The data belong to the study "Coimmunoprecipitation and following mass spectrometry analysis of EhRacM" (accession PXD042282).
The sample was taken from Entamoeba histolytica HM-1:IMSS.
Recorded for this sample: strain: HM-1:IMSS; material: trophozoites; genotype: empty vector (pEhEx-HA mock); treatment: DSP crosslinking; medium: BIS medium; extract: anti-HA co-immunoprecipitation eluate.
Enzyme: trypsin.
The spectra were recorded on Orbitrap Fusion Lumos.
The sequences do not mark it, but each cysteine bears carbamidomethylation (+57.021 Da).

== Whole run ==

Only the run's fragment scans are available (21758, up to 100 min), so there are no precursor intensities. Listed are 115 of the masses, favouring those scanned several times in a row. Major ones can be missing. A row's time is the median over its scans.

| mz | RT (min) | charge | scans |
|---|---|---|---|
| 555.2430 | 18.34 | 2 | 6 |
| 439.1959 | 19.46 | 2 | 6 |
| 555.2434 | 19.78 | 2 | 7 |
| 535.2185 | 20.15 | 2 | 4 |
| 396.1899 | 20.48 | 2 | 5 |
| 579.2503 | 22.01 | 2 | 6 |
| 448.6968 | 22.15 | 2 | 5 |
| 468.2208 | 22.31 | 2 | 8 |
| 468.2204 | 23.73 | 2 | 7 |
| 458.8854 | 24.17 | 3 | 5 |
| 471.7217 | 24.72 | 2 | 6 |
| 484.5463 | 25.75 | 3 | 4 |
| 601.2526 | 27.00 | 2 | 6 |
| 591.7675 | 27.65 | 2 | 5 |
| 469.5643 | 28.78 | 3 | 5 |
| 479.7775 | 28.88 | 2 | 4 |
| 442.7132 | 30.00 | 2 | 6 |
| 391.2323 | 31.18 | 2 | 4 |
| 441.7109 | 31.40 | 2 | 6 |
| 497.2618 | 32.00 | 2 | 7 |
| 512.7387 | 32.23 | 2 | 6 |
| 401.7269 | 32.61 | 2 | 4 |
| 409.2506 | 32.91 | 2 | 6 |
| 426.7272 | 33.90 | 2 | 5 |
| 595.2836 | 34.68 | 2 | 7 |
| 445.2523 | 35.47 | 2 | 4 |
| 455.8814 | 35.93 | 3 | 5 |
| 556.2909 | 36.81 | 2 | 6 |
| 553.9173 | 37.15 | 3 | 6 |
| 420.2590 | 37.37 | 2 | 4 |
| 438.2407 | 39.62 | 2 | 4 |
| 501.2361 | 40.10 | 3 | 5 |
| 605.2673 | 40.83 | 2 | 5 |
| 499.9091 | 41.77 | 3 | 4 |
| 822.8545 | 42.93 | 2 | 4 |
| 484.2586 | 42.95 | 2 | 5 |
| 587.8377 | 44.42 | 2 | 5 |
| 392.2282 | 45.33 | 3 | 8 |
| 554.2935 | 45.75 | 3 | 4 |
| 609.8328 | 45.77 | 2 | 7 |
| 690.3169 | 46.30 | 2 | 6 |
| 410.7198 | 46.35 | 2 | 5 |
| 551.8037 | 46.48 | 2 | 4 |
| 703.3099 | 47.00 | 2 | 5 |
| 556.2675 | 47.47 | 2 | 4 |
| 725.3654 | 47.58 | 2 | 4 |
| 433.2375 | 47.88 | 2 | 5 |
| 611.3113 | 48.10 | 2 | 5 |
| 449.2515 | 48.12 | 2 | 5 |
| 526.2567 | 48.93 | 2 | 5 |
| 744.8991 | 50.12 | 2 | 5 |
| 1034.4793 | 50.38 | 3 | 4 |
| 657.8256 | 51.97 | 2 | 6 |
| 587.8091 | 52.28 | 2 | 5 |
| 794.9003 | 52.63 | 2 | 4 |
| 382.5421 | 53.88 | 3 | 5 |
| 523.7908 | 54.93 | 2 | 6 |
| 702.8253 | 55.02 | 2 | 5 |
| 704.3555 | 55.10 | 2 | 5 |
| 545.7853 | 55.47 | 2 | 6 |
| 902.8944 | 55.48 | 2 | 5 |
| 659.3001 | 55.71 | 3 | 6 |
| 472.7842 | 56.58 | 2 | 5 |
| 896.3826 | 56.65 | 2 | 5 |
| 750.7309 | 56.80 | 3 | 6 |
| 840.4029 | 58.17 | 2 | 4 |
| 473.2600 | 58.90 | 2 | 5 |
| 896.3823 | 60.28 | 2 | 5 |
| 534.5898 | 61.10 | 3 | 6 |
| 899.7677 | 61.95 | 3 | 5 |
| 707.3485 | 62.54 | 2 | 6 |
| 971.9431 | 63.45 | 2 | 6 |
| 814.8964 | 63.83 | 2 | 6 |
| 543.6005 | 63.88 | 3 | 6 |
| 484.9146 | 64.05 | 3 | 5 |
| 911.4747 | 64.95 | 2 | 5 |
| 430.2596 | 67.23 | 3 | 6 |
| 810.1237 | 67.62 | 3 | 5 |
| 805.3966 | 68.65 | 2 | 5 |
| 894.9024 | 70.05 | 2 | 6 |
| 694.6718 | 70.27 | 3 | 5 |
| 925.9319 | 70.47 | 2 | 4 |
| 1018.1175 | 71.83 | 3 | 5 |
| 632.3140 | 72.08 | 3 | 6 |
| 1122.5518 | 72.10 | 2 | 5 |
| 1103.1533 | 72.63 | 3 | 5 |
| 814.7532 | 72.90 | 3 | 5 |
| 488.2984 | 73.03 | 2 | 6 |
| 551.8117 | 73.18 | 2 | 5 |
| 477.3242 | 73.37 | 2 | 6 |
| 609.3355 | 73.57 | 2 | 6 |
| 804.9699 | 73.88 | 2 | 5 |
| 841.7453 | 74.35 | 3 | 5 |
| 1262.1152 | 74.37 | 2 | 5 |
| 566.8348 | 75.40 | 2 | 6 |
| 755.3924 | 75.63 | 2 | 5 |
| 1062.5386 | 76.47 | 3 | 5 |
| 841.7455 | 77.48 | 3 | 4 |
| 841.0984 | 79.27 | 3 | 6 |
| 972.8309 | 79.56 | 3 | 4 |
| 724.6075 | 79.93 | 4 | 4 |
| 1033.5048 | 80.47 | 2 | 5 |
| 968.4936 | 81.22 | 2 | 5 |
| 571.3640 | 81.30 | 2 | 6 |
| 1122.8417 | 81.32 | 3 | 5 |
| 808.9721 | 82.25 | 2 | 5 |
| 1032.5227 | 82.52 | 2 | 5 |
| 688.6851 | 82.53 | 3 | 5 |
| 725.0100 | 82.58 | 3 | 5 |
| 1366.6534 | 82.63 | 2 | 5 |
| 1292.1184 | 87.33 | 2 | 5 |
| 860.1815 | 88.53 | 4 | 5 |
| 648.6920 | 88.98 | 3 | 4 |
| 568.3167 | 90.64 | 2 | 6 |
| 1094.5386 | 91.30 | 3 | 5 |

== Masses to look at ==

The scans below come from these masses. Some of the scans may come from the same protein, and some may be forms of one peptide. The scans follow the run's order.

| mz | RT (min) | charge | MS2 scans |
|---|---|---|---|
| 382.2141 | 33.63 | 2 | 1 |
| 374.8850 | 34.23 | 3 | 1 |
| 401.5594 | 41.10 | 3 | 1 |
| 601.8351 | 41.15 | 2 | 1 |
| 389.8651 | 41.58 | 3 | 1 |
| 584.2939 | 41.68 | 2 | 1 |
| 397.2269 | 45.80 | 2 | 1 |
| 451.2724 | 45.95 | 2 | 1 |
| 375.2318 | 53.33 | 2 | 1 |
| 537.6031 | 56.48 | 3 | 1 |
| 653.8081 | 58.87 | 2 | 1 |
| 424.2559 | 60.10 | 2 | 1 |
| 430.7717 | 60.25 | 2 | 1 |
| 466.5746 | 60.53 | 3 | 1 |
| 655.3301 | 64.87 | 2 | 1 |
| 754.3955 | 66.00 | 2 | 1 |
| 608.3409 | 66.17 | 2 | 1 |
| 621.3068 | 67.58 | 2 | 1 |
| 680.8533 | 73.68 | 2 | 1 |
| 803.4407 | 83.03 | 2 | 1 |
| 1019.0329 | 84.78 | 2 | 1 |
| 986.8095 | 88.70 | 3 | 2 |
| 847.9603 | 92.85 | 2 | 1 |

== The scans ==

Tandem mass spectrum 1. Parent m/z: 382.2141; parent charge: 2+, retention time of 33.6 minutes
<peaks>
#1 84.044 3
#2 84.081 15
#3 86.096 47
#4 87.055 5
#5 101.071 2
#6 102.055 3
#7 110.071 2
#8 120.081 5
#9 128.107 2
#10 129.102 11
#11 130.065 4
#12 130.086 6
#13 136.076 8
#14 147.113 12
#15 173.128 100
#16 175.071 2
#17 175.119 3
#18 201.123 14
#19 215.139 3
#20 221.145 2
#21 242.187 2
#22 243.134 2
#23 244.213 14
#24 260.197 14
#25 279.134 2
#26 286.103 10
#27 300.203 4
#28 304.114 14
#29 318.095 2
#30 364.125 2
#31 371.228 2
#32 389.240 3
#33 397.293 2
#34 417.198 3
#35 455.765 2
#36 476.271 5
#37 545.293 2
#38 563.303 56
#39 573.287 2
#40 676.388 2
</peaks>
ID: SLSSELK [firm, 99%]
Fragment matches:
<peaks>
#1 84.044 3 <imm. E-H2O>
#2 84.081 15 <imm. K-NH3>
#3 86.096 47 <imm. L/I>
#4 87.055 5 <none>
#5 101.071 2 <none>
#6 102.055 3 <imm. E>
#7 110.071 2 <none>
#8 120.081 5 <none>
#9 128.107 2 <none>
#10 129.102 11 <y1-H2O>
#11 130.065 4 <none>
#12 130.086 6 <y1-NH3>
#13 136.076 8 <none>
#14 147.113 12 <y1>
#15 173.128 100 <a2>
#16 175.071 2 <int(SS)>
#17 175.119 3 <none>
#18 201.123 14 <b2>
#19 215.139 3 <int(EL-CO)>
#20 221.145 2 <none>
#21 242.187 2 <y2-H2O>
#22 243.134 2 <int(EL)>
#23 244.213 14 <none>
#24 260.197 14 <y2>
#25 279.134 2 <none>
#26 286.103 10 <int(SSE-H2O)>
#27 300.203 4 <none>
#28 304.114 14 <int(SSE)>
#29 318.095 2 <none>
#30 364.125 2 <none>
#31 371.228 2 <y3-H2O>
#32 389.240 3 <y3>
#33 397.293 2 <none>
#34 417.198 3 <int(LSSE)>
#35 455.765 2 <none>
#36 476.271 5 <y4>
#37 545.293 2 <y5-H2O>
#38 563.303 56 <y5>
#39 573.287 2 <none>
#40 676.388 2 <y6>
</peaks>

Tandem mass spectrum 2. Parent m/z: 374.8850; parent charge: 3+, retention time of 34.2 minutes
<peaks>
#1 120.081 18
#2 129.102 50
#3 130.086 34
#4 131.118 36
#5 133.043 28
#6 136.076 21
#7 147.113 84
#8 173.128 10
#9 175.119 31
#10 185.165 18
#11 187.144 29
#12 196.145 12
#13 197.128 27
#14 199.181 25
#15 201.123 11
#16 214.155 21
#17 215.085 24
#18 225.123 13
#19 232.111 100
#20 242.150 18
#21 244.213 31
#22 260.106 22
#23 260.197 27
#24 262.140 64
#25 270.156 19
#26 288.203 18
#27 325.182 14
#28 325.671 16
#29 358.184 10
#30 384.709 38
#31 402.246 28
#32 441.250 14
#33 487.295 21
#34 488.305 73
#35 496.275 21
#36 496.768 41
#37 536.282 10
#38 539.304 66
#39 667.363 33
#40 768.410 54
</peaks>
ID: LQITQHNIR [firm, 99%]
Fragment matches:
<peaks>
#1 120.081 18 <none>
#2 129.102 50 <none>
#3 130.086 34 <none>
#4 131.118 36 <none>
#5 133.043 28 <none>
#6 136.076 21 <none>
#7 147.113 84 <none>
#8 173.128 10 <none>
#9 175.119 31 <y1>
#10 185.165 18 <none>
#11 187.144 29 <none>
#12 196.145 12 <none>
#13 197.128 27 <none>
#14 199.181 25 <none>
#15 201.123 11 <none>
#16 214.155 21 <a2>
#17 215.085 24 <none>
#18 225.123 13 <b2-NH3>
#19 232.111 100 <none>
#20 242.150 18 <b2>
#21 244.213 31 <none>
#22 260.106 22 <none>
#23 260.197 27 <none>
#24 262.140 64 <none>
#25 270.156 19 <y4^2+>
#26 288.203 18 <y2>
#27 325.182 14 <none>
#28 325.671 16 <y5-NH3^2+>
#29 358.184 10 <none>
#30 384.709 38 <y6^2+>
#31 402.246 28 <y3>
#32 441.250 14 <y7^2+>
#33 487.295 21 <none>
#34 488.305 73 <none>
#35 496.275 21 <y8-H2O^2+>
#36 496.768 41 <y8-NH3^2+>
#37 536.282 10 <none>
#38 539.304 66 <y4>
#39 667.363 33 <y5>
#40 768.410 54 <y6>
</peaks>

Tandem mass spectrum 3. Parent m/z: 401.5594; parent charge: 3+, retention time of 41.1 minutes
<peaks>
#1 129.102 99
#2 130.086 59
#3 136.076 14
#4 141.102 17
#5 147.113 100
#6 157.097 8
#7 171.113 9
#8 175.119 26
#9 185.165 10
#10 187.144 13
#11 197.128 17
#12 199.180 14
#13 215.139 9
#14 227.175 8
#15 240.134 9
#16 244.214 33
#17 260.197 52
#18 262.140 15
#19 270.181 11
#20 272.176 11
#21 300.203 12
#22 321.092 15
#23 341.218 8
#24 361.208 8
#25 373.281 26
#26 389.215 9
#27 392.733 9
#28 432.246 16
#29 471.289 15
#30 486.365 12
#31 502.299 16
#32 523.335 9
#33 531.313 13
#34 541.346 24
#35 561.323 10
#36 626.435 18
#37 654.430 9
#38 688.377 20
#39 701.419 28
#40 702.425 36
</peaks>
ID: NEEKTDLLLK [good, 90%]
Fragment matches:
<peaks>
#1 129.102 99 <y1-H2O>
#2 130.086 59 <y1-NH3>
#3 136.076 14 <none>
#4 141.102 17 <none>
#5 147.113 100 <y1>
#6 157.097 8 <none>
#7 171.113 9 <none>
#8 175.119 26 <none>
#9 185.165 10 <none>
#10 187.144 13 <y3^2+>
#11 197.128 17 <none>
#12 199.180 14 <none>
#13 215.139 9 <none>
#14 227.175 8 <none>
#15 240.134 9 <none>
#16 244.214 33 <none>
#17 260.197 52 <y2>
#18 262.140 15 <none>
#19 270.181 11 <none>
#20 272.176 11 <none>
#21 300.203 12 <none>
#22 321.092 15 <none>
#23 341.218 8 <none>
#24 361.208 8 <none>
#25 373.281 26 <y3>
#26 389.215 9 <none>
#27 392.733 9 <none>
#28 432.246 16 <none>
#29 471.289 15 <y8-H2O^2+>
#30 486.365 12 <y4>
#31 502.299 16 <none>
#32 523.335 9 <none>
#33 531.313 13 <none>
#34 541.346 24 <none>
#35 561.323 10 <none>
#36 626.435 18 <none>
#37 654.430 9 <none>
#38 688.377 20 <none>
#39 701.419 28 <none>
#40 702.425 36 <none>
</peaks>

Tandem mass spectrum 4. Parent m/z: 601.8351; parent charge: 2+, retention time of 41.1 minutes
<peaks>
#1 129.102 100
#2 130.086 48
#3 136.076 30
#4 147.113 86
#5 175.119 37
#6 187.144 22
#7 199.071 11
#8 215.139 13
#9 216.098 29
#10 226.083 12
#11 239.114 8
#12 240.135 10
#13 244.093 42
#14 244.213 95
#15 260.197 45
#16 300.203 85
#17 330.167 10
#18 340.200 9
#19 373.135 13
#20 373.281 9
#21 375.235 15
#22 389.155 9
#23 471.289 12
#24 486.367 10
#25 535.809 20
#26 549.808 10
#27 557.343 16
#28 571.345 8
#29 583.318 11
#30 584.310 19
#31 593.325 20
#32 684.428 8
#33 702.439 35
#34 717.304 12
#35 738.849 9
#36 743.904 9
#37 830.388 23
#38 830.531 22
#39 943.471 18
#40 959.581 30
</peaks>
Same neutral mass as scan 3, in a different charge state and at about the same time. The peaks in common include that scan's y1, y2, y3 and y4.
ID: NEEKTDLLLK [firm, 99%]
Fragment matches:
<peaks>
#1 129.102 100 <y1-H2O>
#2 130.086 48 <y1-NH3>
#3 136.076 30 <none>
#4 147.113 86 <y1>
#5 175.119 37 <none>
#6 187.144 22 <none>
#7 199.071 11 <none>
#8 215.139 13 <none>
#9 216.098 29 <a2>
#10 226.083 12 <b2-H2O>
#11 239.114 8 <none>
#12 240.135 10 <none>
#13 244.093 42 <b2>
#14 244.213 95 <none>
#15 260.197 45 <y2>
#16 300.203 85 <none>
#17 330.167 10 <int(TDL)>
#18 340.200 9 <none>
#19 373.135 13 <b3>
#20 373.281 9 <y3>
#21 375.235 15 <none>
#22 389.155 9 <none>
#23 471.289 12 <y8-H2O^2+>
#24 486.367 10 <y4>
#25 535.809 20 <y9-H2O^2+>
#26 549.808 10 <none>
#27 557.343 16 <none>
#28 571.345 8 <none>
#29 583.318 11 <none>
#30 584.310 19 <none>
#31 593.325 20 <precursor-NH3^2+>
#32 684.428 8 <y6-H2O>
#33 702.439 35 <y6>
#34 717.304 12 <b6>
#35 738.849 9 <none>
#36 743.904 9 <none>
#37 830.388 23 <b7>
#38 830.531 22 <y7>
#39 943.471 18 <b8>
#40 959.581 30 <y8>
</peaks>

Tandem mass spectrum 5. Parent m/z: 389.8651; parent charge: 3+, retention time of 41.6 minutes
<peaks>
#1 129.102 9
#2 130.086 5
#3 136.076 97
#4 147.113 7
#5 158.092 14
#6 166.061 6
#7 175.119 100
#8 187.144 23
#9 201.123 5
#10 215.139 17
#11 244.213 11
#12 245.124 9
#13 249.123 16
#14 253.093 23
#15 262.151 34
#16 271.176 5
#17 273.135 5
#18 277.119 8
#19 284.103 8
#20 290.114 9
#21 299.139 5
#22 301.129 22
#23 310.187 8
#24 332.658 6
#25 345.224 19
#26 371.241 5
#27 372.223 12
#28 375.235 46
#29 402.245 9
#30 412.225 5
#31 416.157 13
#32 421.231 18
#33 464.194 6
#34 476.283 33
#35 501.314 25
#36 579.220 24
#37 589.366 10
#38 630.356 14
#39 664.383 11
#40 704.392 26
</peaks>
ID: YYHDITLSR [firm, 99%]
Fragment matches:
<peaks>
#1 129.102 9 <none>
#2 130.086 5 <none>
#3 136.076 97 <imm. Y>
#4 147.113 7 <none>
#5 158.092 14 <y1-NH3>
#6 166.061 6 <none>
#7 175.119 100 <y1>
#8 187.144 23 <int(IT-CO)>
#9 201.123 5 <int(LS)>
#10 215.139 17 <int(IT)>
#11 244.213 11 <none>
#12 245.124 9 <y2-NH3>
#13 249.123 16 <none>
#14 253.093 23 <int(HD)>
#15 262.151 34 <y2>
#16 271.176 5 <none>
#17 273.135 5 <int(YH-CO)>
#18 277.119 8 <none>
#19 284.103 8 <none>
#20 290.114 9 <b4^2+>
#21 299.139 5 <a2>
#22 301.129 22 <int(YH)>
#23 310.187 8 <none>
#24 332.658 6 <none>
#25 345.224 19 <none>
#26 371.241 5 <none>
#27 372.223 12 <none>
#28 375.235 46 <y3>
#29 402.245 9 <none>
#30 412.225 5 <y7-H2O^2+>
#31 416.157 13 <int(YHD)>
#32 421.231 18 <y7^2+>
#33 464.194 6 <b3>
#34 476.283 33 <y4>
#35 501.314 25 <none>
#36 579.220 24 <b4>
#37 589.366 10 <y5>
#38 630.356 14 <none>
#39 664.383 11 <none>
#40 704.392 26 <y6>
</peaks>

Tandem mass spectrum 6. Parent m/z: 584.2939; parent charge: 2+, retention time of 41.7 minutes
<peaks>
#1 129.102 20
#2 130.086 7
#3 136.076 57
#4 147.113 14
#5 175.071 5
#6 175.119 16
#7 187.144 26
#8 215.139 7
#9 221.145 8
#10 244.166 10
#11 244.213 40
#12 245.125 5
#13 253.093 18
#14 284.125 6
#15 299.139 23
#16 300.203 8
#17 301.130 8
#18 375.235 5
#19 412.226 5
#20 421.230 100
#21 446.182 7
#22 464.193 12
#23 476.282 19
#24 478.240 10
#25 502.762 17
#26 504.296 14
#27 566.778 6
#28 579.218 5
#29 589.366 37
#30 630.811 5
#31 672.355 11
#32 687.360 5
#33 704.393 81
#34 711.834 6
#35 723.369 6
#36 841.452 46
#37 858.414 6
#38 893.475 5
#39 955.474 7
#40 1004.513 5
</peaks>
Same neutral mass as scan 5, in a different charge state and at about the same time. Shared peaks include that scan's b3, b4, y1, y3, y4, y5, y6 and y7^2+.
ID: YYHDITLSR [firm, 99%]
Fragment matches:
<peaks>
#1 129.102 20 <none>
#2 130.086 7 <none>
#3 136.076 57 <imm. Y>
#4 147.113 14 <none>
#5 175.071 5 <none>
#6 175.119 16 <y1>
#7 187.144 26 <int(IT-CO)>
#8 215.139 7 <int(IT)>
#9 221.145 8 <none>
#10 244.166 10 <none>
#11 244.213 40 <none>
#12 245.125 5 <y2-NH3>
#13 253.093 18 <int(HD)>
#14 284.125 6 <none>
#15 299.139 23 <a2>
#16 300.203 8 <none>
#17 301.130 8 <int(YH)>
#18 375.235 5 <y3>
#19 412.226 5 <y7-H2O^2+>
#20 421.230 100 <y7^2+>
#21 446.182 7 <b3-H2O>
#22 464.193 12 <b3>
#23 476.282 19 <y4>
#24 478.240 10 <none>
#25 502.762 17 <y8^2+>
#26 504.296 14 <none>
#27 566.778 6 <none>
#28 579.218 5 <b4>
#29 589.366 37 <y5>
#30 630.811 5 <none>
#31 672.355 11 <none>
#32 687.360 5 <y6-NH3>
#33 704.393 81 <y6>
#34 711.834 6 <none>
#35 723.369 6 <none>
#36 841.452 46 <y7>
#37 858.414 6 <none>
#38 893.475 5 <none>
#39 955.474 7 <none>
#40 1004.513 5 <y8>
</peaks>

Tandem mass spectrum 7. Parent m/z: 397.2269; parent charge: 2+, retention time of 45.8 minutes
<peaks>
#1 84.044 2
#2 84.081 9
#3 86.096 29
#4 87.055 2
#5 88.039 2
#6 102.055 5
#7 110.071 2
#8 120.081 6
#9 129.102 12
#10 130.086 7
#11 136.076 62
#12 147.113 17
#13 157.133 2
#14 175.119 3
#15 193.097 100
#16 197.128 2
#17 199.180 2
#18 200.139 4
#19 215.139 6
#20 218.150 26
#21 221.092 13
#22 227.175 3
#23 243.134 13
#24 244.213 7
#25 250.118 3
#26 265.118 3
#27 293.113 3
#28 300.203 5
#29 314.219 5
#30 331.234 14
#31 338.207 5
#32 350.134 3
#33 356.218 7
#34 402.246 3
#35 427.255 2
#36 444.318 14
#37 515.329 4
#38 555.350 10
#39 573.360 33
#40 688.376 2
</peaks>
ID: GYELLAK [good, 85%]
Fragment matches:
<peaks>
#1 84.044 2 <imm. E-H2O>
#2 84.081 9 <imm. K-NH3>
#3 86.096 29 <imm. L/I>
#4 87.055 2 <none>
#5 88.039 2 <none>
#6 102.055 5 <imm. E>
#7 110.071 2 <none>
#8 120.081 6 <none>
#9 129.102 12 <y1-H2O>
#10 130.086 7 <y1-NH3>
#11 136.076 62 <imm. Y>
#12 147.113 17 <y1>
#13 157.133 2 <none>
#14 175.119 3 <none>
#15 193.097 100 <a2>
#16 197.128 2 <none>
#17 199.180 2 <int(LL-CO)>
#18 200.139 4 <y2-H2O>
#19 215.139 6 <int(EL-CO)>
#20 218.150 26 <y2>
#21 221.092 13 <b2>
#22 227.175 3 <int(LL)>
#23 243.134 13 <int(EL)>
#24 244.213 7 <none>
#25 250.118 3 <none>
#26 265.118 3 <int(YE-CO)>
#27 293.113 3 <int(YE)>
#28 300.203 5 <none>
#29 314.219 5 <none>
#30 331.234 14 <y3>
#31 338.207 5 <int(ELL-H2O)>
#32 350.134 3 <b3>
#33 356.218 7 <int(ELL)>
#34 402.246 3 <none>
#35 427.255 2 <int(ELLA)>
#36 444.318 14 <y4>
#37 515.329 4 <none>
#38 555.350 10 <y5-H2O>
#39 573.360 33 <y5>
#40 688.376 2 <none>
</peaks>

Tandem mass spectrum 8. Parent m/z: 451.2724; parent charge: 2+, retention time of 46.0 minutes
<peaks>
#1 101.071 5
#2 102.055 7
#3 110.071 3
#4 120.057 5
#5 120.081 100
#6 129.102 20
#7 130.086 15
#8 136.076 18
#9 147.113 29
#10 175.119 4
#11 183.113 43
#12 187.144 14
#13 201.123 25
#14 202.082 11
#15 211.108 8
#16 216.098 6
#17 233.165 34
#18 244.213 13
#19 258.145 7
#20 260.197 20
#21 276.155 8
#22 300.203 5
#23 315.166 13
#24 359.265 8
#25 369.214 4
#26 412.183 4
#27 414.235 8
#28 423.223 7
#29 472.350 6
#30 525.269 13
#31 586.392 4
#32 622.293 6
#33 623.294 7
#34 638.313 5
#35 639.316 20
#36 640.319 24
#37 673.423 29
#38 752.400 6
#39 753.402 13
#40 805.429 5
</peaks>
ID: EVSNLVLK [firm, 99%]
Fragment matches:
<peaks>
#1 101.071 5 <none>
#2 102.055 7 <a1>
#3 110.071 3 <none>
#4 120.057 5 <none>
#5 120.081 100 <none>
#6 129.102 20 <y1-H2O>
#7 130.086 15 <y1-NH3>
#8 136.076 18 <none>
#9 147.113 29 <y1>
#10 175.119 4 <none>
#11 183.113 43 <none>
#12 187.144 14 <none>
#13 201.123 25 <a2>
#14 202.082 11 <none>
#15 211.108 8 <b2-H2O>
#16 216.098 6 <none>
#17 233.165 34 <none>
#18 244.213 13 <none>
#19 258.145 7 <none>
#20 260.197 20 <y2>
#21 276.155 8 <none>
#22 300.203 5 <none>
#23 315.166 13 <int(SNL)>
#24 359.265 8 <y3>
#25 369.214 4 <none>
#26 412.183 4 <b4-H2O>
#27 414.235 8 <int(VSNL)>
#28 423.223 7 <none>
#29 472.350 6 <y4>
#30 525.269 13 <b5-H2O>
#31 586.392 4 <y5>
#32 622.293 6 <none>
#33 623.294 7 <none>
#34 638.313 5 <none>
#35 639.316 20 <none>
#36 640.319 24 <none>
#37 673.423 29 <y6>
#38 752.400 6 <none>
#39 753.402 13 <none>
#40 805.429 5 <none>
</peaks>

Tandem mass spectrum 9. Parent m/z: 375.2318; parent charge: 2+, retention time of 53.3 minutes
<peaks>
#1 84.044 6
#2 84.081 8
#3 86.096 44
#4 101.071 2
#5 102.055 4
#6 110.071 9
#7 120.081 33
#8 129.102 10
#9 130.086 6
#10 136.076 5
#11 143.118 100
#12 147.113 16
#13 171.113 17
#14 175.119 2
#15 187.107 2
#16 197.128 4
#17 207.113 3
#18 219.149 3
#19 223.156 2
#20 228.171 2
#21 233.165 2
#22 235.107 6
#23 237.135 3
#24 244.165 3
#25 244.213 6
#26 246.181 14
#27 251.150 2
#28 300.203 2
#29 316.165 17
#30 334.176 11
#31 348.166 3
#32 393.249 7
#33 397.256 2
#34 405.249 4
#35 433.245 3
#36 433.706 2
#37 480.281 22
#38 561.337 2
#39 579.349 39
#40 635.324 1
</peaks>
ID: GIVSFVK [firm, 99%]
Fragment matches:
<peaks>
#1 84.044 6 <none>
#2 84.081 8 <imm. K-NH3>
#3 86.096 44 <imm. L/I>
#4 101.071 2 <none>
#5 102.055 4 <none>
#6 110.071 9 <none>
#7 120.081 33 <imm. F>
#8 129.102 10 <y1-H2O>
#9 130.086 6 <y1-NH3>
#10 136.076 5 <none>
#11 143.118 100 <a2>
#12 147.113 16 <y1>
#13 171.113 17 <b2>
#14 175.119 2 <none>
#15 187.107 2 <int(VS)>
#16 197.128 4 <none>
#17 207.113 3 <int(SF-CO)>
#18 219.149 3 <none>
#19 223.156 2 <none>
#20 228.171 2 <y2-H2O>
#21 233.165 2 <none>
#22 235.107 6 <int(SF)>
#23 237.135 3 <none>
#24 244.165 3 <none>
#25 244.213 6 <none>
#26 246.181 14 <y2>
#27 251.150 2 <none>
#28 300.203 2 <none>
#29 316.165 17 <int(VSF-H2O)>
#30 334.176 11 <int(VSF)>
#31 348.166 3 <none>
#32 393.249 7 <y3>
#33 397.256 2 <none>
#34 405.249 4 <none>
#35 433.245 3 <int(VSFV)>
#36 433.706 2 <none>
#37 480.281 22 <y4>
#38 561.337 2 <y5-H2O>
#39 579.349 39 <y5>
#40 635.324 1 <none>
</peaks>

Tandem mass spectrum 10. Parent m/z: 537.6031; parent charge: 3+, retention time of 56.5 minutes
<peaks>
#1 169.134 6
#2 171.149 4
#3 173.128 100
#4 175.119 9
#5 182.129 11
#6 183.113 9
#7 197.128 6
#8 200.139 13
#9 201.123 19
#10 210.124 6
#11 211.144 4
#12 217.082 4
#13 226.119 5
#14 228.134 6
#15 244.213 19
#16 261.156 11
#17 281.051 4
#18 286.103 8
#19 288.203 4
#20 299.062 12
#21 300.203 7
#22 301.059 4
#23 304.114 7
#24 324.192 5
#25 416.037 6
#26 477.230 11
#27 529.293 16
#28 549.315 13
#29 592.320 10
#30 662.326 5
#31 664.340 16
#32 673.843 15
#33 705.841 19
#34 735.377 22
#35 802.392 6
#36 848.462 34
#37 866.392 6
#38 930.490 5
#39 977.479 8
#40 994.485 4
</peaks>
ID: SLSSELKM[+15.9949]EISENK [good, 90%]
Fragment matches:
<peaks>
#1 169.134 6 <none>
#2 171.149 4 <none>
#3 173.128 100 <a2>
#4 175.119 9 <none>
#5 182.129 11 <none>
#6 183.113 9 <b2-H2O>
#7 197.128 6 <none>
#8 200.139 13 <none>
#9 201.123 19 <b2>
#10 210.124 6 <none>
#11 211.144 4 <none>
#12 217.082 4 <int(SE)>
#13 226.119 5 <none>
#14 228.134 6 <none>
#15 244.213 19 <none>
#16 261.156 11 <y2>
#17 281.051 4 <none>
#18 286.103 8 <int(SSE-H2O)>
#19 288.203 4 <none>
#20 299.062 12 <none>
#21 300.203 7 <none>
#22 301.059 4 <none>
#23 304.114 7 <int(SSE)>
#24 324.192 5 <none>
#25 416.037 6 <none>
#26 477.230 11 <y4>
#27 529.293 16 <none>
#28 549.315 13 <none>
#29 592.320 10 <none>
#30 662.326 5 <y11^2+>
#31 664.340 16 <none>
#32 673.843 15 <y12-CH4SO^2+>
#33 705.841 19 <y12^2+>
#34 735.377 22 <none>
#35 802.392 6 <y7-CH4SO>
#36 848.462 34 <none>
#37 866.392 6 <y7>
#38 930.490 5 <y8-CH4SO>
#39 977.479 8 <none>
#40 994.485 4 <y8>
</peaks>
Looks chimeric with: QVLADFVQR, charge 2, m/z 538.30; its peaks: y1 175.119, b2 228.134, y4 549.315, y5 664.340, y6 735.377, y7 848.462

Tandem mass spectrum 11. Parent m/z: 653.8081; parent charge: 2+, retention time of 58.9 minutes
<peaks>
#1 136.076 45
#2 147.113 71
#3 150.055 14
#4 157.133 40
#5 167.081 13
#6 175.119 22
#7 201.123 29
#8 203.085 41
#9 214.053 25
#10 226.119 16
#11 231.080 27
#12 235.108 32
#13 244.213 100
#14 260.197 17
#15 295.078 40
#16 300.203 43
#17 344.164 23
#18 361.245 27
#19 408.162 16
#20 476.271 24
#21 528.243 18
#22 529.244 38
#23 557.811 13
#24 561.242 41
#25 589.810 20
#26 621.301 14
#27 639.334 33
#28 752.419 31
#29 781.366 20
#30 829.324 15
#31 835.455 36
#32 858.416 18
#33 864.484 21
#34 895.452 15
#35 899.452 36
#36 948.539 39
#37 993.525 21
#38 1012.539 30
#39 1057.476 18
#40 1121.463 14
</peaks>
ID: MM[+31.9898]LM[+15.9949]IYDTLK [tentative, 45%]; M[+31.9898]MLM[+15.9949]IYDTLK [tentative, 45%]
These differ only in where the modification sits.
Fragment matches (best match):
<peaks>
#1 136.076 45 <imm. Y>
#2 147.113 71 <y1>
#3 150.055 14 <none>
#4 157.133 40 <none>
#5 167.081 13 <none>
#6 175.119 22 <none>
#7 201.123 29 <none>
#8 203.085 41 <none>
#9 214.053 25 <none>
#10 226.119 16 <none>
#11 231.080 27 <none>
#12 235.108 32 <none>
#13 244.213 100 <none>
#14 260.197 17 <y2>
#15 295.078 40 <b2>
#16 300.203 43 <none>
#17 344.164 23 <none>
#18 361.245 27 <y3>
#19 408.162 16 <b3>
#20 476.271 24 <y4>
#21 528.243 18 <none>
#22 529.244 38 <none>
#23 557.811 13 <none>
#24 561.242 41 <none>
#25 589.810 20 <none>
#26 621.301 14 <none>
#27 639.334 33 <y5>
#28 752.419 31 <y6>
#29 781.366 20 <none>
#30 829.324 15 <none>
#31 835.455 36 <y7-CH4SO>
#32 858.416 18 <none>
#33 864.484 21 <none>
#34 895.452 15 <none>
#35 899.452 36 <y7>
#36 948.539 39 <y8-CH4SO>
#37 993.525 21 <none>
#38 1012.539 30 <y8>
#39 1057.476 18 <none>
#40 1121.463 14 <none>
</peaks>

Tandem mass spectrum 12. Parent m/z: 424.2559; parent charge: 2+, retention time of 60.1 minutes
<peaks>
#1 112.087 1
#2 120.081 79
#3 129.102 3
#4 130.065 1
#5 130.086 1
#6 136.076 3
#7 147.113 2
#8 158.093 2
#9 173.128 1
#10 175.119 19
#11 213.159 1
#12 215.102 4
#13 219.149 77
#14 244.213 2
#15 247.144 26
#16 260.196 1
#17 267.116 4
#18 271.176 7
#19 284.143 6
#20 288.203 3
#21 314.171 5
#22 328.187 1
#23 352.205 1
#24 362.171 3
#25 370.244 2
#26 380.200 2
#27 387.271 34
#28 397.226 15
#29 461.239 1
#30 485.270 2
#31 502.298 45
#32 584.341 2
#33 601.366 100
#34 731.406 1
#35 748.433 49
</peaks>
ID: VFVDVLR [firm, 99%]
Fragment matches:
<peaks>
#1 112.087 1 <imm. R-NH3>
#2 120.081 79 <imm. F>
#3 129.102 3 <none>
#4 130.065 1 <none>
#5 130.086 1 <none>
#6 136.076 3 <none>
#7 147.113 2 <none>
#8 158.093 2 <y1-NH3>
#9 173.128 1 <none>
#10 175.119 19 <y1>
#11 213.159 1 <int(VL)>
#12 215.102 4 <int(VD)>
#13 219.149 77 <a2>
#14 244.213 2 <none>
#15 247.144 26 <b2>
#16 260.196 1 <none>
#17 267.116 4 <none>
#18 271.176 7 <y2-NH3>
#19 284.143 6 <none>
#20 288.203 3 <y2>
#21 314.171 5 <int(VDV)>
#22 328.187 1 <int(DVL)>
#23 352.205 1 <none>
#24 362.171 3 <int(FVD)>
#25 370.244 2 <y3-NH3>
#26 380.200 2 <none>
#27 387.271 34 <y3>
#28 397.226 15 <none>
#29 461.239 1 <b4>
#30 485.270 2 <y4-NH3>
#31 502.298 45 <y4>
#32 584.341 2 <y5-NH3>
#33 601.366 100 <y5>
#34 731.406 1 <y6-NH3>
#35 748.433 49 <y6>
</peaks>

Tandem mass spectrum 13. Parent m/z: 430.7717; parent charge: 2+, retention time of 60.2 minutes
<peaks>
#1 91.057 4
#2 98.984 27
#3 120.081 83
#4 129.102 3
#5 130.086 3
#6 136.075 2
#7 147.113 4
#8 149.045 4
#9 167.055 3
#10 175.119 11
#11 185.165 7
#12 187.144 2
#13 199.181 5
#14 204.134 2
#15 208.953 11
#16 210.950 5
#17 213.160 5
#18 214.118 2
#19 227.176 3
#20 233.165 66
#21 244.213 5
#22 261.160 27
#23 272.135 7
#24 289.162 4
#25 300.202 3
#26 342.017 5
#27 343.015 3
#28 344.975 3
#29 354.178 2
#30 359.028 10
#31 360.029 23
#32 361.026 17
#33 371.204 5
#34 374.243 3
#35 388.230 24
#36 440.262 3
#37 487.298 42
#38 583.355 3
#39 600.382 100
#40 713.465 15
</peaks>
ID: FLLVVNR [firm, 99%]
Fragment matches:
<peaks>
#1 91.057 4 <none>
#2 98.984 27 <none>
#3 120.081 83 <imm. F>
#4 129.102 3 <none>
#5 130.086 3 <none>
#6 136.075 2 <none>
#7 147.113 4 <none>
#8 149.045 4 <none>
#9 167.055 3 <none>
#10 175.119 11 <y1>
#11 185.165 7 <int(LV-CO)>
#12 187.144 2 <none>
#13 199.181 5 <int(LL-CO)>
#14 204.134 2 <none>
#15 208.953 11 <none>
#16 210.950 5 <none>
#17 213.160 5 <int(LV)>
#18 214.118 2 <int(VN)>
#19 227.176 3 <int(LL)>
#20 233.165 66 <a2>
#21 244.213 5 <none>
#22 261.160 27 <b2>
#23 272.135 7 <y2-NH3>
#24 289.162 4 <y2>
#25 300.202 3 <none>
#26 342.017 5 <none>
#27 343.015 3 <none>
#28 344.975 3 <none>
#29 354.178 2 <none>
#30 359.028 10 <none>
#31 360.029 23 <none>
#32 361.026 17 <none>
#33 371.204 5 <y3-NH3>
#34 374.243 3 <b3>
#35 388.230 24 <y3>
#36 440.262 3 <none>
#37 487.298 42 <y4>
#38 583.355 3 <y5-NH3>
#39 600.382 100 <y5>
#40 713.465 15 <y6>
</peaks>

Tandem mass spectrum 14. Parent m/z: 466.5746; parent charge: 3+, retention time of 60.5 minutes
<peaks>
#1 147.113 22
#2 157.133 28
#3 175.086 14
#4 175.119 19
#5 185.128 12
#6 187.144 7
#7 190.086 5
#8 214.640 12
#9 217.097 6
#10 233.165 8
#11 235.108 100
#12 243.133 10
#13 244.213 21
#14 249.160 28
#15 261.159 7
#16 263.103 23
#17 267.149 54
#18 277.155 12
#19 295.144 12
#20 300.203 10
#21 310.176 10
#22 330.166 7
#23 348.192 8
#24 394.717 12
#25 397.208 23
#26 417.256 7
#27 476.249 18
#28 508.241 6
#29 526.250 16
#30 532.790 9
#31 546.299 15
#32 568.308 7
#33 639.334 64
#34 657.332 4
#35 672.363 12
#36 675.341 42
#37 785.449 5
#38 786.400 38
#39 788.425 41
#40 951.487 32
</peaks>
ID: DFALYLEENKR [firm, 99%]
Fragment matches:
<peaks>
#1 147.113 22 <none>
#2 157.133 28 <int(AL-CO)>
#3 175.086 14 <none>
#4 175.119 19 <y1>
#5 185.128 12 <int(AL)>
#6 187.144 7 <none>
#7 190.086 5 <none>
#8 214.640 12 <none>
#9 217.097 6 <none>
#10 233.165 8 <none>
#11 235.108 100 <a2>
#12 243.133 10 <int(LE)>
#13 244.213 21 <none>
#14 249.160 28 <int(LY-CO)>
#15 261.159 7 <none>
#16 263.103 23 <b2>
#17 267.149 54 <none>
#18 277.155 12 <int(LY)>
#19 295.144 12 <none>
#20 300.203 10 <none>
#21 310.176 10 <none>
#22 330.166 7 <none>
#23 348.192 8 <int(ALY)>
#24 394.717 12 <y6^2+>
#25 397.208 23 <none>
#26 417.256 7 <y3>
#27 476.249 18 <y7^2+>
#28 508.241 6 <none>
#29 526.250 16 <none>
#30 532.790 9 <y8^2+>
#31 546.299 15 <y4>
#32 568.308 7 <y9^2+>
#33 639.334 64 <none>
#34 657.332 4 <y5-H2O>
#35 672.363 12 <none>
#36 675.341 42 <y5>
#37 785.449 5 <none>
#38 786.400 38 <none>
#39 788.425 41 <y6>
#40 951.487 32 <y7>
</peaks>

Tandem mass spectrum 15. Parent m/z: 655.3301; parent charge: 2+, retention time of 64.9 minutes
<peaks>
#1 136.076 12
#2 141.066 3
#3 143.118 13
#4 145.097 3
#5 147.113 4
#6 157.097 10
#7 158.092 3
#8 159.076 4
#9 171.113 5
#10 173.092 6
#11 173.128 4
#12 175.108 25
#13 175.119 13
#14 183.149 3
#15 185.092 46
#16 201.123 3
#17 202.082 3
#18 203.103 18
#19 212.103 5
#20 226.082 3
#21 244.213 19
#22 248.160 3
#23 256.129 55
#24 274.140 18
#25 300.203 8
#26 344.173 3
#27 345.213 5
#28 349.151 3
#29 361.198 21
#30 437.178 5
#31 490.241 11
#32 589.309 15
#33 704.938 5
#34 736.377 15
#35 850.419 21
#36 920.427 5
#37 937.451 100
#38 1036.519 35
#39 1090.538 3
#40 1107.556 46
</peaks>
ID: TTAVSNFVEWR [firm, 99%]
Fragment matches:
<peaks>
#1 136.076 12 <none>
#2 141.066 3 <none>
#3 143.118 13 <int(AV-CO)>
#4 145.097 3 <int(TA-CO)>
#5 147.113 4 <none>
#6 157.097 10 <none>
#7 158.092 3 <y1-NH3>
#8 159.076 4 <none>
#9 171.113 5 <int(AV)>
#10 173.092 6 <int(TA)>
#11 173.128 4 <none>
#12 175.108 25 <a2>
#13 175.119 13 <y1>
#14 183.149 3 <none>
#15 185.092 46 <b2-H2O>
#16 201.123 3 <none>
#17 202.082 3 <int(SN)>
#18 203.103 18 <b2>
#19 212.103 5 <none>
#20 226.082 3 <none>
#21 244.213 19 <none>
#22 248.160 3 <none>
#23 256.129 55 <b3-H2O>
#24 274.140 18 <b3>
#25 300.203 8 <none>
#26 344.173 3 <y2-NH3>
#27 345.213 5 <none>
#28 349.151 3 <int(SNF)>
#29 361.198 21 <y2>
#30 437.178 5 <none>
#31 490.241 11 <y3>
#32 589.309 15 <y4>
#33 704.938 5 <none>
#34 736.377 15 <y5>
#35 850.419 21 <y6>
#36 920.427 5 <y7-NH3>
#37 937.451 100 <y7>
#38 1036.519 35 <y8>
#39 1090.538 3 <y9-NH3>
#40 1107.556 46 <y9>
</peaks>

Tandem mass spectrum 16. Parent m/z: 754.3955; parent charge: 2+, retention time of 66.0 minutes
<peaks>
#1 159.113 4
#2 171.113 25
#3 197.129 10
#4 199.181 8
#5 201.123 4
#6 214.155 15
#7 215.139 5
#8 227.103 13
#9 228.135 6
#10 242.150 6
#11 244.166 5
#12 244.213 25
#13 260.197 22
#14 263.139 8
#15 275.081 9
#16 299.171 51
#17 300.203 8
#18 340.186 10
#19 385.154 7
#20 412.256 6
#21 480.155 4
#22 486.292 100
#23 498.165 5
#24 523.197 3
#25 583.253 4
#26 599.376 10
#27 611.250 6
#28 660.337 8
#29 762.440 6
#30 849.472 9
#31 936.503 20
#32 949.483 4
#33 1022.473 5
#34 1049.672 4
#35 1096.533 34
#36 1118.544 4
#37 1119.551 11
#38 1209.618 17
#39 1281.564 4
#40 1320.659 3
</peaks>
ID: AVQICSSYIPELK [firm, 99%]
Fragment matches:
<peaks>
#1 159.113 4 <none>
#2 171.113 25 <b2>
#3 197.129 10 <none>
#4 199.181 8 <none>
#5 201.123 4 <none>
#6 214.155 15 <int(QI-CO)>
#7 215.139 5 <none>
#8 227.103 13 <int(PE)>
#9 228.135 6 <int(VQ)>
#10 242.150 6 <int(QI)>
#11 244.166 5 <none>
#12 244.213 25 <none>
#13 260.197 22 <y2>
#14 263.139 8 <none>
#15 275.081 9 <none>
#16 299.171 51 <b3>
#17 300.203 8 <none>
#18 340.186 10 <int(IPE)>
#19 385.154 7 <none>
#20 412.256 6 <b4>
#21 480.155 4 <none>
#22 486.292 100 <y4>
#23 498.165 5 <int(CSSY)>
#24 523.197 3 <none>
#25 583.253 4 <none>
#26 599.376 10 <y5>
#27 611.250 6 <none>
#28 660.337 8 <y11-H2O^2+>
#29 762.440 6 <y6>
#30 849.472 9 <y7>
#31 936.503 20 <y8>
#32 949.483 4 <none>
#33 1022.473 5 <none>
#34 1049.672 4 <none>
#35 1096.533 34 <y9>
#36 1118.544 4 <none>
#37 1119.551 11 <b10>
#38 1209.618 17 <y10>
#39 1281.564 4 <none>
#40 1320.659 3 <y11-NH3>
</peaks>

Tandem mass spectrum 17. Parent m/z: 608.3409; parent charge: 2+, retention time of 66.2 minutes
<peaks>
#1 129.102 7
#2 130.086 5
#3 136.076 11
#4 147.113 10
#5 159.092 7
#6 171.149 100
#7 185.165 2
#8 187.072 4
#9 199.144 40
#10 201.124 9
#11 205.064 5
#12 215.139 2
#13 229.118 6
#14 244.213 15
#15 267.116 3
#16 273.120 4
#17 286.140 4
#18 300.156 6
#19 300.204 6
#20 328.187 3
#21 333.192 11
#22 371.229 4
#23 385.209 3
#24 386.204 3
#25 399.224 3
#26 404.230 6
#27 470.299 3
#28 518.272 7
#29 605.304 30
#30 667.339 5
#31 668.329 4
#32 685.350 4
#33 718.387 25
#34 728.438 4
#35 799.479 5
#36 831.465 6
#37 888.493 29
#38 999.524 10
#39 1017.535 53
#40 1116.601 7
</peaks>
ID: VVEGLLSNAWK [firm, 99%]
Fragment matches:
<peaks>
#1 129.102 7 <y1-H2O>
#2 130.086 5 <y1-NH3>
#3 136.076 11 <none>
#4 147.113 10 <y1>
#5 159.092 7 <imm. W>
#6 171.149 100 <a2>
#7 185.165 2 <none>
#8 187.072 4 <int(EG)>
#9 199.144 40 <b2>
#10 201.124 9 <int(LS)>
#11 205.064 5 <none>
#12 215.139 2 <none>
#13 229.118 6 <int(VE)>
#14 244.213 15 <none>
#15 267.116 3 <none>
#16 273.120 4 <int(SNA)>
#17 286.140 4 <int(VEG)>
#18 300.156 6 <int(EGL)>
#19 300.204 6 <none>
#20 328.187 3 <b3>
#21 333.192 11 <y2>
#22 371.229 4 <int(GLLS)>
#23 385.209 3 <b4>
#24 386.204 3 <int(LSNA)>
#25 399.224 3 <int(VEGL)>
#26 404.230 6 <y3>
#27 470.299 3 <none>
#28 518.272 7 <y4>
#29 605.304 30 <y5>
#30 667.339 5 <none>
#31 668.329 4 <none>
#32 685.350 4 <none>
#33 718.387 25 <y6>
#34 728.438 4 <none>
#35 799.479 5 <none>
#36 831.465 6 <y7>
#37 888.493 29 <y8>
#38 999.524 10 <y9-H2O>
#39 1017.535 53 <y9>
#40 1116.601 7 <y10>
</peaks>

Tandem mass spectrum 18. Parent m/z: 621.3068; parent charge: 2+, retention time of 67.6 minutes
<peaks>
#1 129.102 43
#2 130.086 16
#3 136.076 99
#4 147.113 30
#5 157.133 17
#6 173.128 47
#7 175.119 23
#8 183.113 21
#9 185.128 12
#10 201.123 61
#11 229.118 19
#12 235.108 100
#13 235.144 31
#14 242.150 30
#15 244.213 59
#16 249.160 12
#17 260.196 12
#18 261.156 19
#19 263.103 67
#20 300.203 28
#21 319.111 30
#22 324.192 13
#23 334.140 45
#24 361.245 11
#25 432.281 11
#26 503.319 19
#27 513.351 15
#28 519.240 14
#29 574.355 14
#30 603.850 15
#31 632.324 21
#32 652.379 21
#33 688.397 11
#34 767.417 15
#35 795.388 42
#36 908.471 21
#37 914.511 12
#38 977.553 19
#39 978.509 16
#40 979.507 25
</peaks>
Compared with scan 14, this peptide measures about 156.10 Da lighter. Recurring here: that scan's b2. Shifted by that mass: that scan's y3 to 261.156 (y2 here), y5 to 519.240 (y4 here), y6 to 632.324 (y5 here), y7 to 795.388 (y6 here).
ID: DFALYLEENK [firm, 99%]
Fragment matches:
<peaks>
#1 129.102 43 <y1-H2O>
#2 130.086 16 <y1-NH3>
#3 136.076 99 <imm. Y>
#4 147.113 30 <y1>
#5 157.133 17 <int(AL-CO)>
#6 173.128 47 <none>
#7 175.119 23 <none>
#8 183.113 21 <none>
#9 185.128 12 <int(AL)>
#10 201.123 61 <none>
#11 229.118 19 <none>
#12 235.108 100 <a2>
#13 235.144 31 <none>
#14 242.150 30 <none>
#15 244.213 59 <none>
#16 249.160 12 <none>
#17 260.196 12 <none>
#18 261.156 19 <y2>
#19 263.103 67 <b2>
#20 300.203 28 <none>
#21 319.111 30 <none>
#22 324.192 13 <none>
#23 334.140 45 <b3>
#24 361.245 11 <none>
#25 432.281 11 <none>
#26 503.319 19 <none>
#27 513.351 15 <none>
#28 519.240 14 <y4>
#29 574.355 14 <none>
#30 603.850 15 <none>
#31 632.324 21 <y5>
#32 652.379 21 <none>
#33 688.397 11 <none>
#34 767.417 15 <none>
#35 795.388 42 <y6>
#36 908.471 21 <y7>
#37 914.511 12 <none>
#38 977.553 19 <none>
#39 978.509 16 <none>
#40 979.507 25 <y8>
</peaks>

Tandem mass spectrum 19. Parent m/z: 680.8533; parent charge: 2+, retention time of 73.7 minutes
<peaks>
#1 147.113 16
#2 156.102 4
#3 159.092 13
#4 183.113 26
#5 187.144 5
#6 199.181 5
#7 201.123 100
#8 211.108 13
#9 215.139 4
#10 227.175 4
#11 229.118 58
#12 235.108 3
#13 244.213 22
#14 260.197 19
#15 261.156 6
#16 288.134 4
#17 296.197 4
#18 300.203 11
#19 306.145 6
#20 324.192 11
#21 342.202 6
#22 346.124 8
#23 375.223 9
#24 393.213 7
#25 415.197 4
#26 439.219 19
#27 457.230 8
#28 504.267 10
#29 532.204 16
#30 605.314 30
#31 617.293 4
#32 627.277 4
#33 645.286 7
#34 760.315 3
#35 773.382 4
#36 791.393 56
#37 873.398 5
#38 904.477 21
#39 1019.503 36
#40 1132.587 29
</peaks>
ID: EVLDIWTEDIK [firm, 99%]
Fragment matches:
<peaks>
#1 147.113 16 <y1>
#2 156.102 4 <none>
#3 159.092 13 <imm. W>
#4 183.113 26 <none>
#5 187.144 5 <none>
#6 199.181 5 <none>
#7 201.123 100 <a2>
#8 211.108 13 <b2-H2O>
#9 215.139 4 <none>
#10 227.175 4 <none>
#11 229.118 58 <b2>
#12 235.108 3 <none>
#13 244.213 22 <none>
#14 260.197 19 <y2>
#15 261.156 6 <none>
#16 288.134 4 <int(WT)>
#17 296.197 4 <none>
#18 300.203 11 <none>
#19 306.145 6 <none>
#20 324.192 11 <b3-H2O>
#21 342.202 6 <b3>
#22 346.124 8 <int(TED)>
#23 375.223 9 <y3>
#24 393.213 7 <none>
#25 415.197 4 <int(DIW)>
#26 439.219 19 <b4-H2O>
#27 457.230 8 <b4>
#28 504.267 10 <y4>
#29 532.204 16 <int(WTED)>
#30 605.314 30 <y5>
#31 617.293 4 <none>
#32 627.277 4 <none>
#33 645.286 7 <none>
#34 760.315 3 <none>
#35 773.382 4 <y6-H2O>
#36 791.393 56 <y6>
#37 873.398 5 <none>
#38 904.477 21 <y7>
#39 1019.503 36 <y8>
#40 1132.587 29 <y9>
</peaks>

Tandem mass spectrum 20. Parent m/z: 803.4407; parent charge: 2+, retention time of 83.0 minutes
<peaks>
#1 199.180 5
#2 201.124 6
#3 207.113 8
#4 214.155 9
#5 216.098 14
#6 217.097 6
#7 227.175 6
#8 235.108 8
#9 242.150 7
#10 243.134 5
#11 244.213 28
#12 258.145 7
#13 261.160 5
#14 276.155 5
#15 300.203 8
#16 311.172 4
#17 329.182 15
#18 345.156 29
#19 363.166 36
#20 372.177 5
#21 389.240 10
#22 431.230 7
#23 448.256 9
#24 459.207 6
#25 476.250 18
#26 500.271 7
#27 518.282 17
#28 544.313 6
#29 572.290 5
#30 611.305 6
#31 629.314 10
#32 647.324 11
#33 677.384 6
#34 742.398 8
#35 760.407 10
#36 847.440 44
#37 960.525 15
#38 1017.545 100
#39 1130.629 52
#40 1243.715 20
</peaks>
ID: FSQLLGISLEELEK [firm, 99%]
Fragment matches:
<peaks>
#1 199.180 5 <int(LL-CO)>
#2 201.124 6 <int(IS)>
#3 207.113 8 <a2>
#4 214.155 9 <int(QL-CO)>
#5 216.098 14 <int(SQ)>
#6 217.097 6 <b2-H2O>
#7 227.175 6 <int(LL)>
#8 235.108 8 <b2>
#9 242.150 7 <int(QL)>
#10 243.134 5 <int(LE)>
#11 244.213 28 <none>
#12 258.145 7 <y2-H2O>
#13 261.160 5 <none>
#14 276.155 5 <y2>
#15 300.203 8 <none>
#16 311.172 4 <int(SQL-H2O)>
#17 329.182 15 <int(SQL)>
#18 345.156 29 <b3-H2O>
#19 363.166 36 <b3>
#20 372.177 5 <int(LEE)>
#21 389.240 10 <y3>
#22 431.230 7 <none>
#23 448.256 9 <a4>
#24 459.207 6 <int(SLEE)>
#25 476.250 18 <b4>
#26 500.271 7 <y4-H2O>
#27 518.282 17 <y4>
#28 544.313 6 <none>
#29 572.290 5 <none>
#30 611.305 6 <none>
#31 629.314 10 <y5-H2O>
#32 647.324 11 <y5>
#33 677.384 6 <y12-H2O^2+>
#34 742.398 8 <y6-H2O>
#35 760.407 10 <y6>
#36 847.440 44 <y7>
#37 960.525 15 <y8>
#38 1017.545 100 <y9>
#39 1130.629 52 <y10>
#40 1243.715 20 <y11>
</peaks>

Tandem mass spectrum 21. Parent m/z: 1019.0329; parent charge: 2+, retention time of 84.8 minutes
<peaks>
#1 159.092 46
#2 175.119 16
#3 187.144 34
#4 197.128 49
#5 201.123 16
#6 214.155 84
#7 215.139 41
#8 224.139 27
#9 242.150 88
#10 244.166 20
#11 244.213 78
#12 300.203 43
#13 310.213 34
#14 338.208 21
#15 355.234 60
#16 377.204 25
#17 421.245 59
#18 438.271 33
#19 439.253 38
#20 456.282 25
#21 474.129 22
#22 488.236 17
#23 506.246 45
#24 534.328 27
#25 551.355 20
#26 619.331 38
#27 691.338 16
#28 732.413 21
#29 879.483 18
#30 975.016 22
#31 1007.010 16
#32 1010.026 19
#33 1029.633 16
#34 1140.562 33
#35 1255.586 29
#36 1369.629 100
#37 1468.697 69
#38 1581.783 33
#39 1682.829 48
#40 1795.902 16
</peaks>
ID: QLLTLVNDTCFLIETEK [firm, 99%]
Fragment matches:
<peaks>
#1 159.092 46 <none>
#2 175.119 16 <none>
#3 187.144 34 <int(LT-CO)>
#4 197.128 49 <int(LT-H2O)>
#5 201.123 16 <none>
#6 214.155 84 <a2>
#7 215.139 41 <int(LT)>
#8 224.139 27 <b2-H2O>
#9 242.150 88 <b2>
#10 244.166 20 <none>
#11 244.213 78 <none>
#12 300.203 43 <none>
#13 310.213 34 <none>
#14 338.208 21 <b3-NH3>
#15 355.234 60 <b3>
#16 377.204 25 <y3>
#17 421.245 59 <none>
#18 438.271 33 <b4-H2O>
#19 439.253 38 <b4-NH3>
#20 456.282 25 <b4>
#21 474.129 22 <none>
#22 488.236 17 <y4-H2O>
#23 506.246 45 <y4>
#24 534.328 27 <none>
#25 551.355 20 <b5-H2O>
#26 619.331 38 <y5>
#27 691.338 16 <none>
#28 732.413 21 <y6>
#29 879.483 18 <y7>
#30 975.016 22 <none>
#31 1007.010 16 <none>
#32 1010.026 19 <precursor-H2O^2+>
#33 1029.633 16 <none>
#34 1140.562 33 <y9>
#35 1255.586 29 <y10>
#36 1369.629 100 <y11>
#37 1468.697 69 <y12>
#38 1581.783 33 <y13>
#39 1682.829 48 <y14>
#40 1795.902 16 <y15>
</peaks>

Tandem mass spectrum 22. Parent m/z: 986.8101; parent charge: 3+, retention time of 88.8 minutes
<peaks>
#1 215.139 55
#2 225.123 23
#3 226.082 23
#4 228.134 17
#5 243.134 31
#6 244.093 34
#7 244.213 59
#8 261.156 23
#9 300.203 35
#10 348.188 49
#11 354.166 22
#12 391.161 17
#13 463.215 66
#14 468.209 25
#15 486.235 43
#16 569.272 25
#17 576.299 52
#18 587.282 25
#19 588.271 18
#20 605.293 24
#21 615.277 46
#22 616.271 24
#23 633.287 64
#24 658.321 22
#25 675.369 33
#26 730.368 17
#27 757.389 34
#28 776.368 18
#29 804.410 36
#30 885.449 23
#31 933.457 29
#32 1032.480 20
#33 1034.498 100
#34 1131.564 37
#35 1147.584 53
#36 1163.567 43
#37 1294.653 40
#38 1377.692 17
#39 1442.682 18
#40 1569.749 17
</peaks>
ID: ELENFPPYQTAVQM[+15.9949]FLTEEVIDSNK [firm, 99%]
Fragment matches:
<peaks>
#1 215.139 55 <a2>
#2 225.123 23 <b2-H2O>
#3 226.082 23 <int(EN-H2O)>
#4 228.134 17 <int(VQ)>
#5 243.134 31 <b2>
#6 244.093 34 <int(EN)>
#7 244.213 59 <none>
#8 261.156 23 <y2>
#9 300.203 35 <none>
#10 348.188 49 <y3>
#11 354.166 22 <b3-H2O>
#12 391.161 17 <int(ENF)>
#13 463.215 66 <y4>
#14 468.209 25 <b4-H2O>
#15 486.235 43 <int(PPYQ)>
#16 569.272 25 <none>
#17 576.299 52 <y5>
#18 587.282 25 <int(PPYQT)>
#19 588.271 18 <none>
#20 605.293 24 <a5>
#21 615.277 46 <b5-H2O>
#22 616.271 24 <none>
#23 633.287 64 <b5>
#24 658.321 22 <int(PPYQTA)>
#25 675.369 33 <y6>
#26 730.368 17 <none>
#27 757.389 34 <none>
#28 776.368 18 <y13-H2O^2+>
#29 804.410 36 <y7>
#30 885.449 23 <none>
#31 933.457 29 <y8>
#32 1032.480 20 <none>
#33 1034.498 100 <y9>
#34 1131.564 37 <y20-CH4SO^2+>
#35 1147.584 53 <y10>
#36 1163.567 43 <y20^2+>
#37 1294.653 40 <y11>
#38 1377.692 17 <y12-CH4SO>
#39 1442.682 18 <none>
#40 1569.749 17 <y13>
</peaks>

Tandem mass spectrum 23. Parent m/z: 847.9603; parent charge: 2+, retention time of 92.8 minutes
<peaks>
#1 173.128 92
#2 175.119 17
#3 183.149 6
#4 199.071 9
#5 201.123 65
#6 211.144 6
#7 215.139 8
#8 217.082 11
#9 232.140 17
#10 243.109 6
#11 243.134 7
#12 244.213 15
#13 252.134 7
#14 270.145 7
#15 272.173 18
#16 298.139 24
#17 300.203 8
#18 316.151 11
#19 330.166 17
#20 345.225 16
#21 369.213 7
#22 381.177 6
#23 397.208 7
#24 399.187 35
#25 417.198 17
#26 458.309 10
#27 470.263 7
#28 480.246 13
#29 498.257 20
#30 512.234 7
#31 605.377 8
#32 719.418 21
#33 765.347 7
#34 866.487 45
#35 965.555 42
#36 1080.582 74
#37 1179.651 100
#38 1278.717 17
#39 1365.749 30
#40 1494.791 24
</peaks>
ID: TVESVVDVFNFILGR [firm, 99%]
Fragment matches:
<peaks>
#1 173.128 92 <a2>
#2 175.119 17 <y1>
#3 183.149 6 <none>
#4 199.071 9 <int(ES-H2O)>
#5 201.123 65 <b2>
#6 211.144 6 <none>
#7 215.139 8 <none>
#8 217.082 11 <int(ES)>
#9 232.140 17 <y2>
#10 243.109 6 <none>
#11 243.134 7 <none>
#12 244.213 15 <none>
#13 252.134 7 <none>
#14 270.145 7 <none>
#15 272.173 18 <none>
#16 298.139 24 <int(VES-H2O)>
#17 300.203 8 <none>
#18 316.151 11 <int(VES)>
#19 330.166 17 <b3>
#20 345.225 16 <y3>
#21 369.213 7 <none>
#22 381.177 6 <none>
#23 397.208 7 <none>
#24 399.187 35 <b4-H2O>
#25 417.198 17 <b4>
#26 458.309 10 <y4>
#27 470.263 7 <none>
#28 480.246 13 <none>
#29 498.257 20 <b5-H2O>
#30 512.234 7 <none>
#31 605.377 8 <y5>
#32 719.418 21 <y6>
#33 765.347 7 <none>
#34 866.487 45 <y7>
#35 965.555 42 <y8>
#36 1080.582 74 <y9>
#37 1179.651 100 <y10>
#38 1278.717 17 <y11>
#39 1365.749 30 <y12>
#40 1494.791 24 <y13>
</peaks>

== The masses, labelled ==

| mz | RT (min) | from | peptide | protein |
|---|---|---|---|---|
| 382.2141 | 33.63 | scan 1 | SLSSELK | Proteasome regulatory subunit, putative (C4M298) |
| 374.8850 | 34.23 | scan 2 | LQITQHNIR | Proteasome regulatory subunit, putative (C4M298) |
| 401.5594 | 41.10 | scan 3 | NEEKTDLLLK | Proteasome regulatory subunit, putative (C4M298) |
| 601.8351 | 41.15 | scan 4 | NEEKTDLLLK | Proteasome regulatory subunit, putative (C4M298) |
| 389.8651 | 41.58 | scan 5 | YYHDITLSR | Proteasome regulatory subunit, putative (C4M298) |
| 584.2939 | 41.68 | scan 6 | YYHDITLSR | Proteasome regulatory subunit, putative (C4M298) |
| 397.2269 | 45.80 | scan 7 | GYELLAK | Proteasome regulatory subunit, putative (C4M298) |
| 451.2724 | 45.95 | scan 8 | EVSNLVLK | AP complex subunit sigma (A0A8U0WPL9) |
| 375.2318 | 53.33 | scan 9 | GIVSFVK | Proteasome regulatory subunit, putative (C4M298) |
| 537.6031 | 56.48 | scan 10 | SLSSELKM[+15.9949]EISENK | Proteasome regulatory subunit, putative (C4M298) |
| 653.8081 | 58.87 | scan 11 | MM[+31.9898]LM[+15.9949]IYDTLK (site uncertain) | Proteasome regulatory subunit, putative (C4M298) |
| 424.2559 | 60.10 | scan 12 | VFVDVLR | Proteasome regulatory subunit, putative (C4M298) |
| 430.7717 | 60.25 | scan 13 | FLLVVNR | AP complex subunit sigma (A0A8U0WPL9) |
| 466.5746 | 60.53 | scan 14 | DFALYLEENKR | Proteasome regulatory subunit, putative (C4M298) |
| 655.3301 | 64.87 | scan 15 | TTAVSNFVEWR | AP complex subunit sigma (A0A8U0WPL9) |
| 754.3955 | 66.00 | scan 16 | AVQICSSYIPELK | Proteasome regulatory subunit, putative (C4M298) |
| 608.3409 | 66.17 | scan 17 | VVEGLLSNAWK | Proteasome regulatory subunit, putative (C4M298) |
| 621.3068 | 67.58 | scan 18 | DFALYLEENK | Proteasome regulatory subunit, putative (C4M298) |
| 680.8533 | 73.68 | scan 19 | EVLDIWTEDIK | Proteasome regulatory subunit, putative (C4M298) |
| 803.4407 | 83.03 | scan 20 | FSQLLGISLEELEK | Proteasome regulatory subunit, putative (C4M298) |
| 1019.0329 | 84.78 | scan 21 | QLLTLVNDTCFLIETEK | Proteasome regulatory subunit, putative (C4M298) |
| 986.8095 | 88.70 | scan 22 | ELENFPPYQTAVQM[+15.9949]FLTEEVIDSNK | Proteasome regulatory subunit, putative (C4M298) |
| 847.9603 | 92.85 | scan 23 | TVESVVDVFNFILGR | Proteasome regulatory subunit, putative (C4M298) |

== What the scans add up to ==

- Scans 1, 2, 3, 4, 5, 6, 7, 9, 10, 11, 12, 14, 16, 17, 18, 19, 20, 21, 22 and 23: 18 peptides of Proteasome regulatory subunit, putative (EHI_136180, C4M298). These scans cover residues 37-57, 60-74, 85-97, 103-109, 119-125, 131-141, 229-252, 295-319, 349-357, 362-384, 404-410 and 416-443 of its 448 residues.
- Scans 8, 13 and 15: 3 peptides of AP complex subunit sigma (EHI_178740, A0A8U0WPL9). These scans cover residues 4-10, 34-41 and 43-53 of its 149 residues.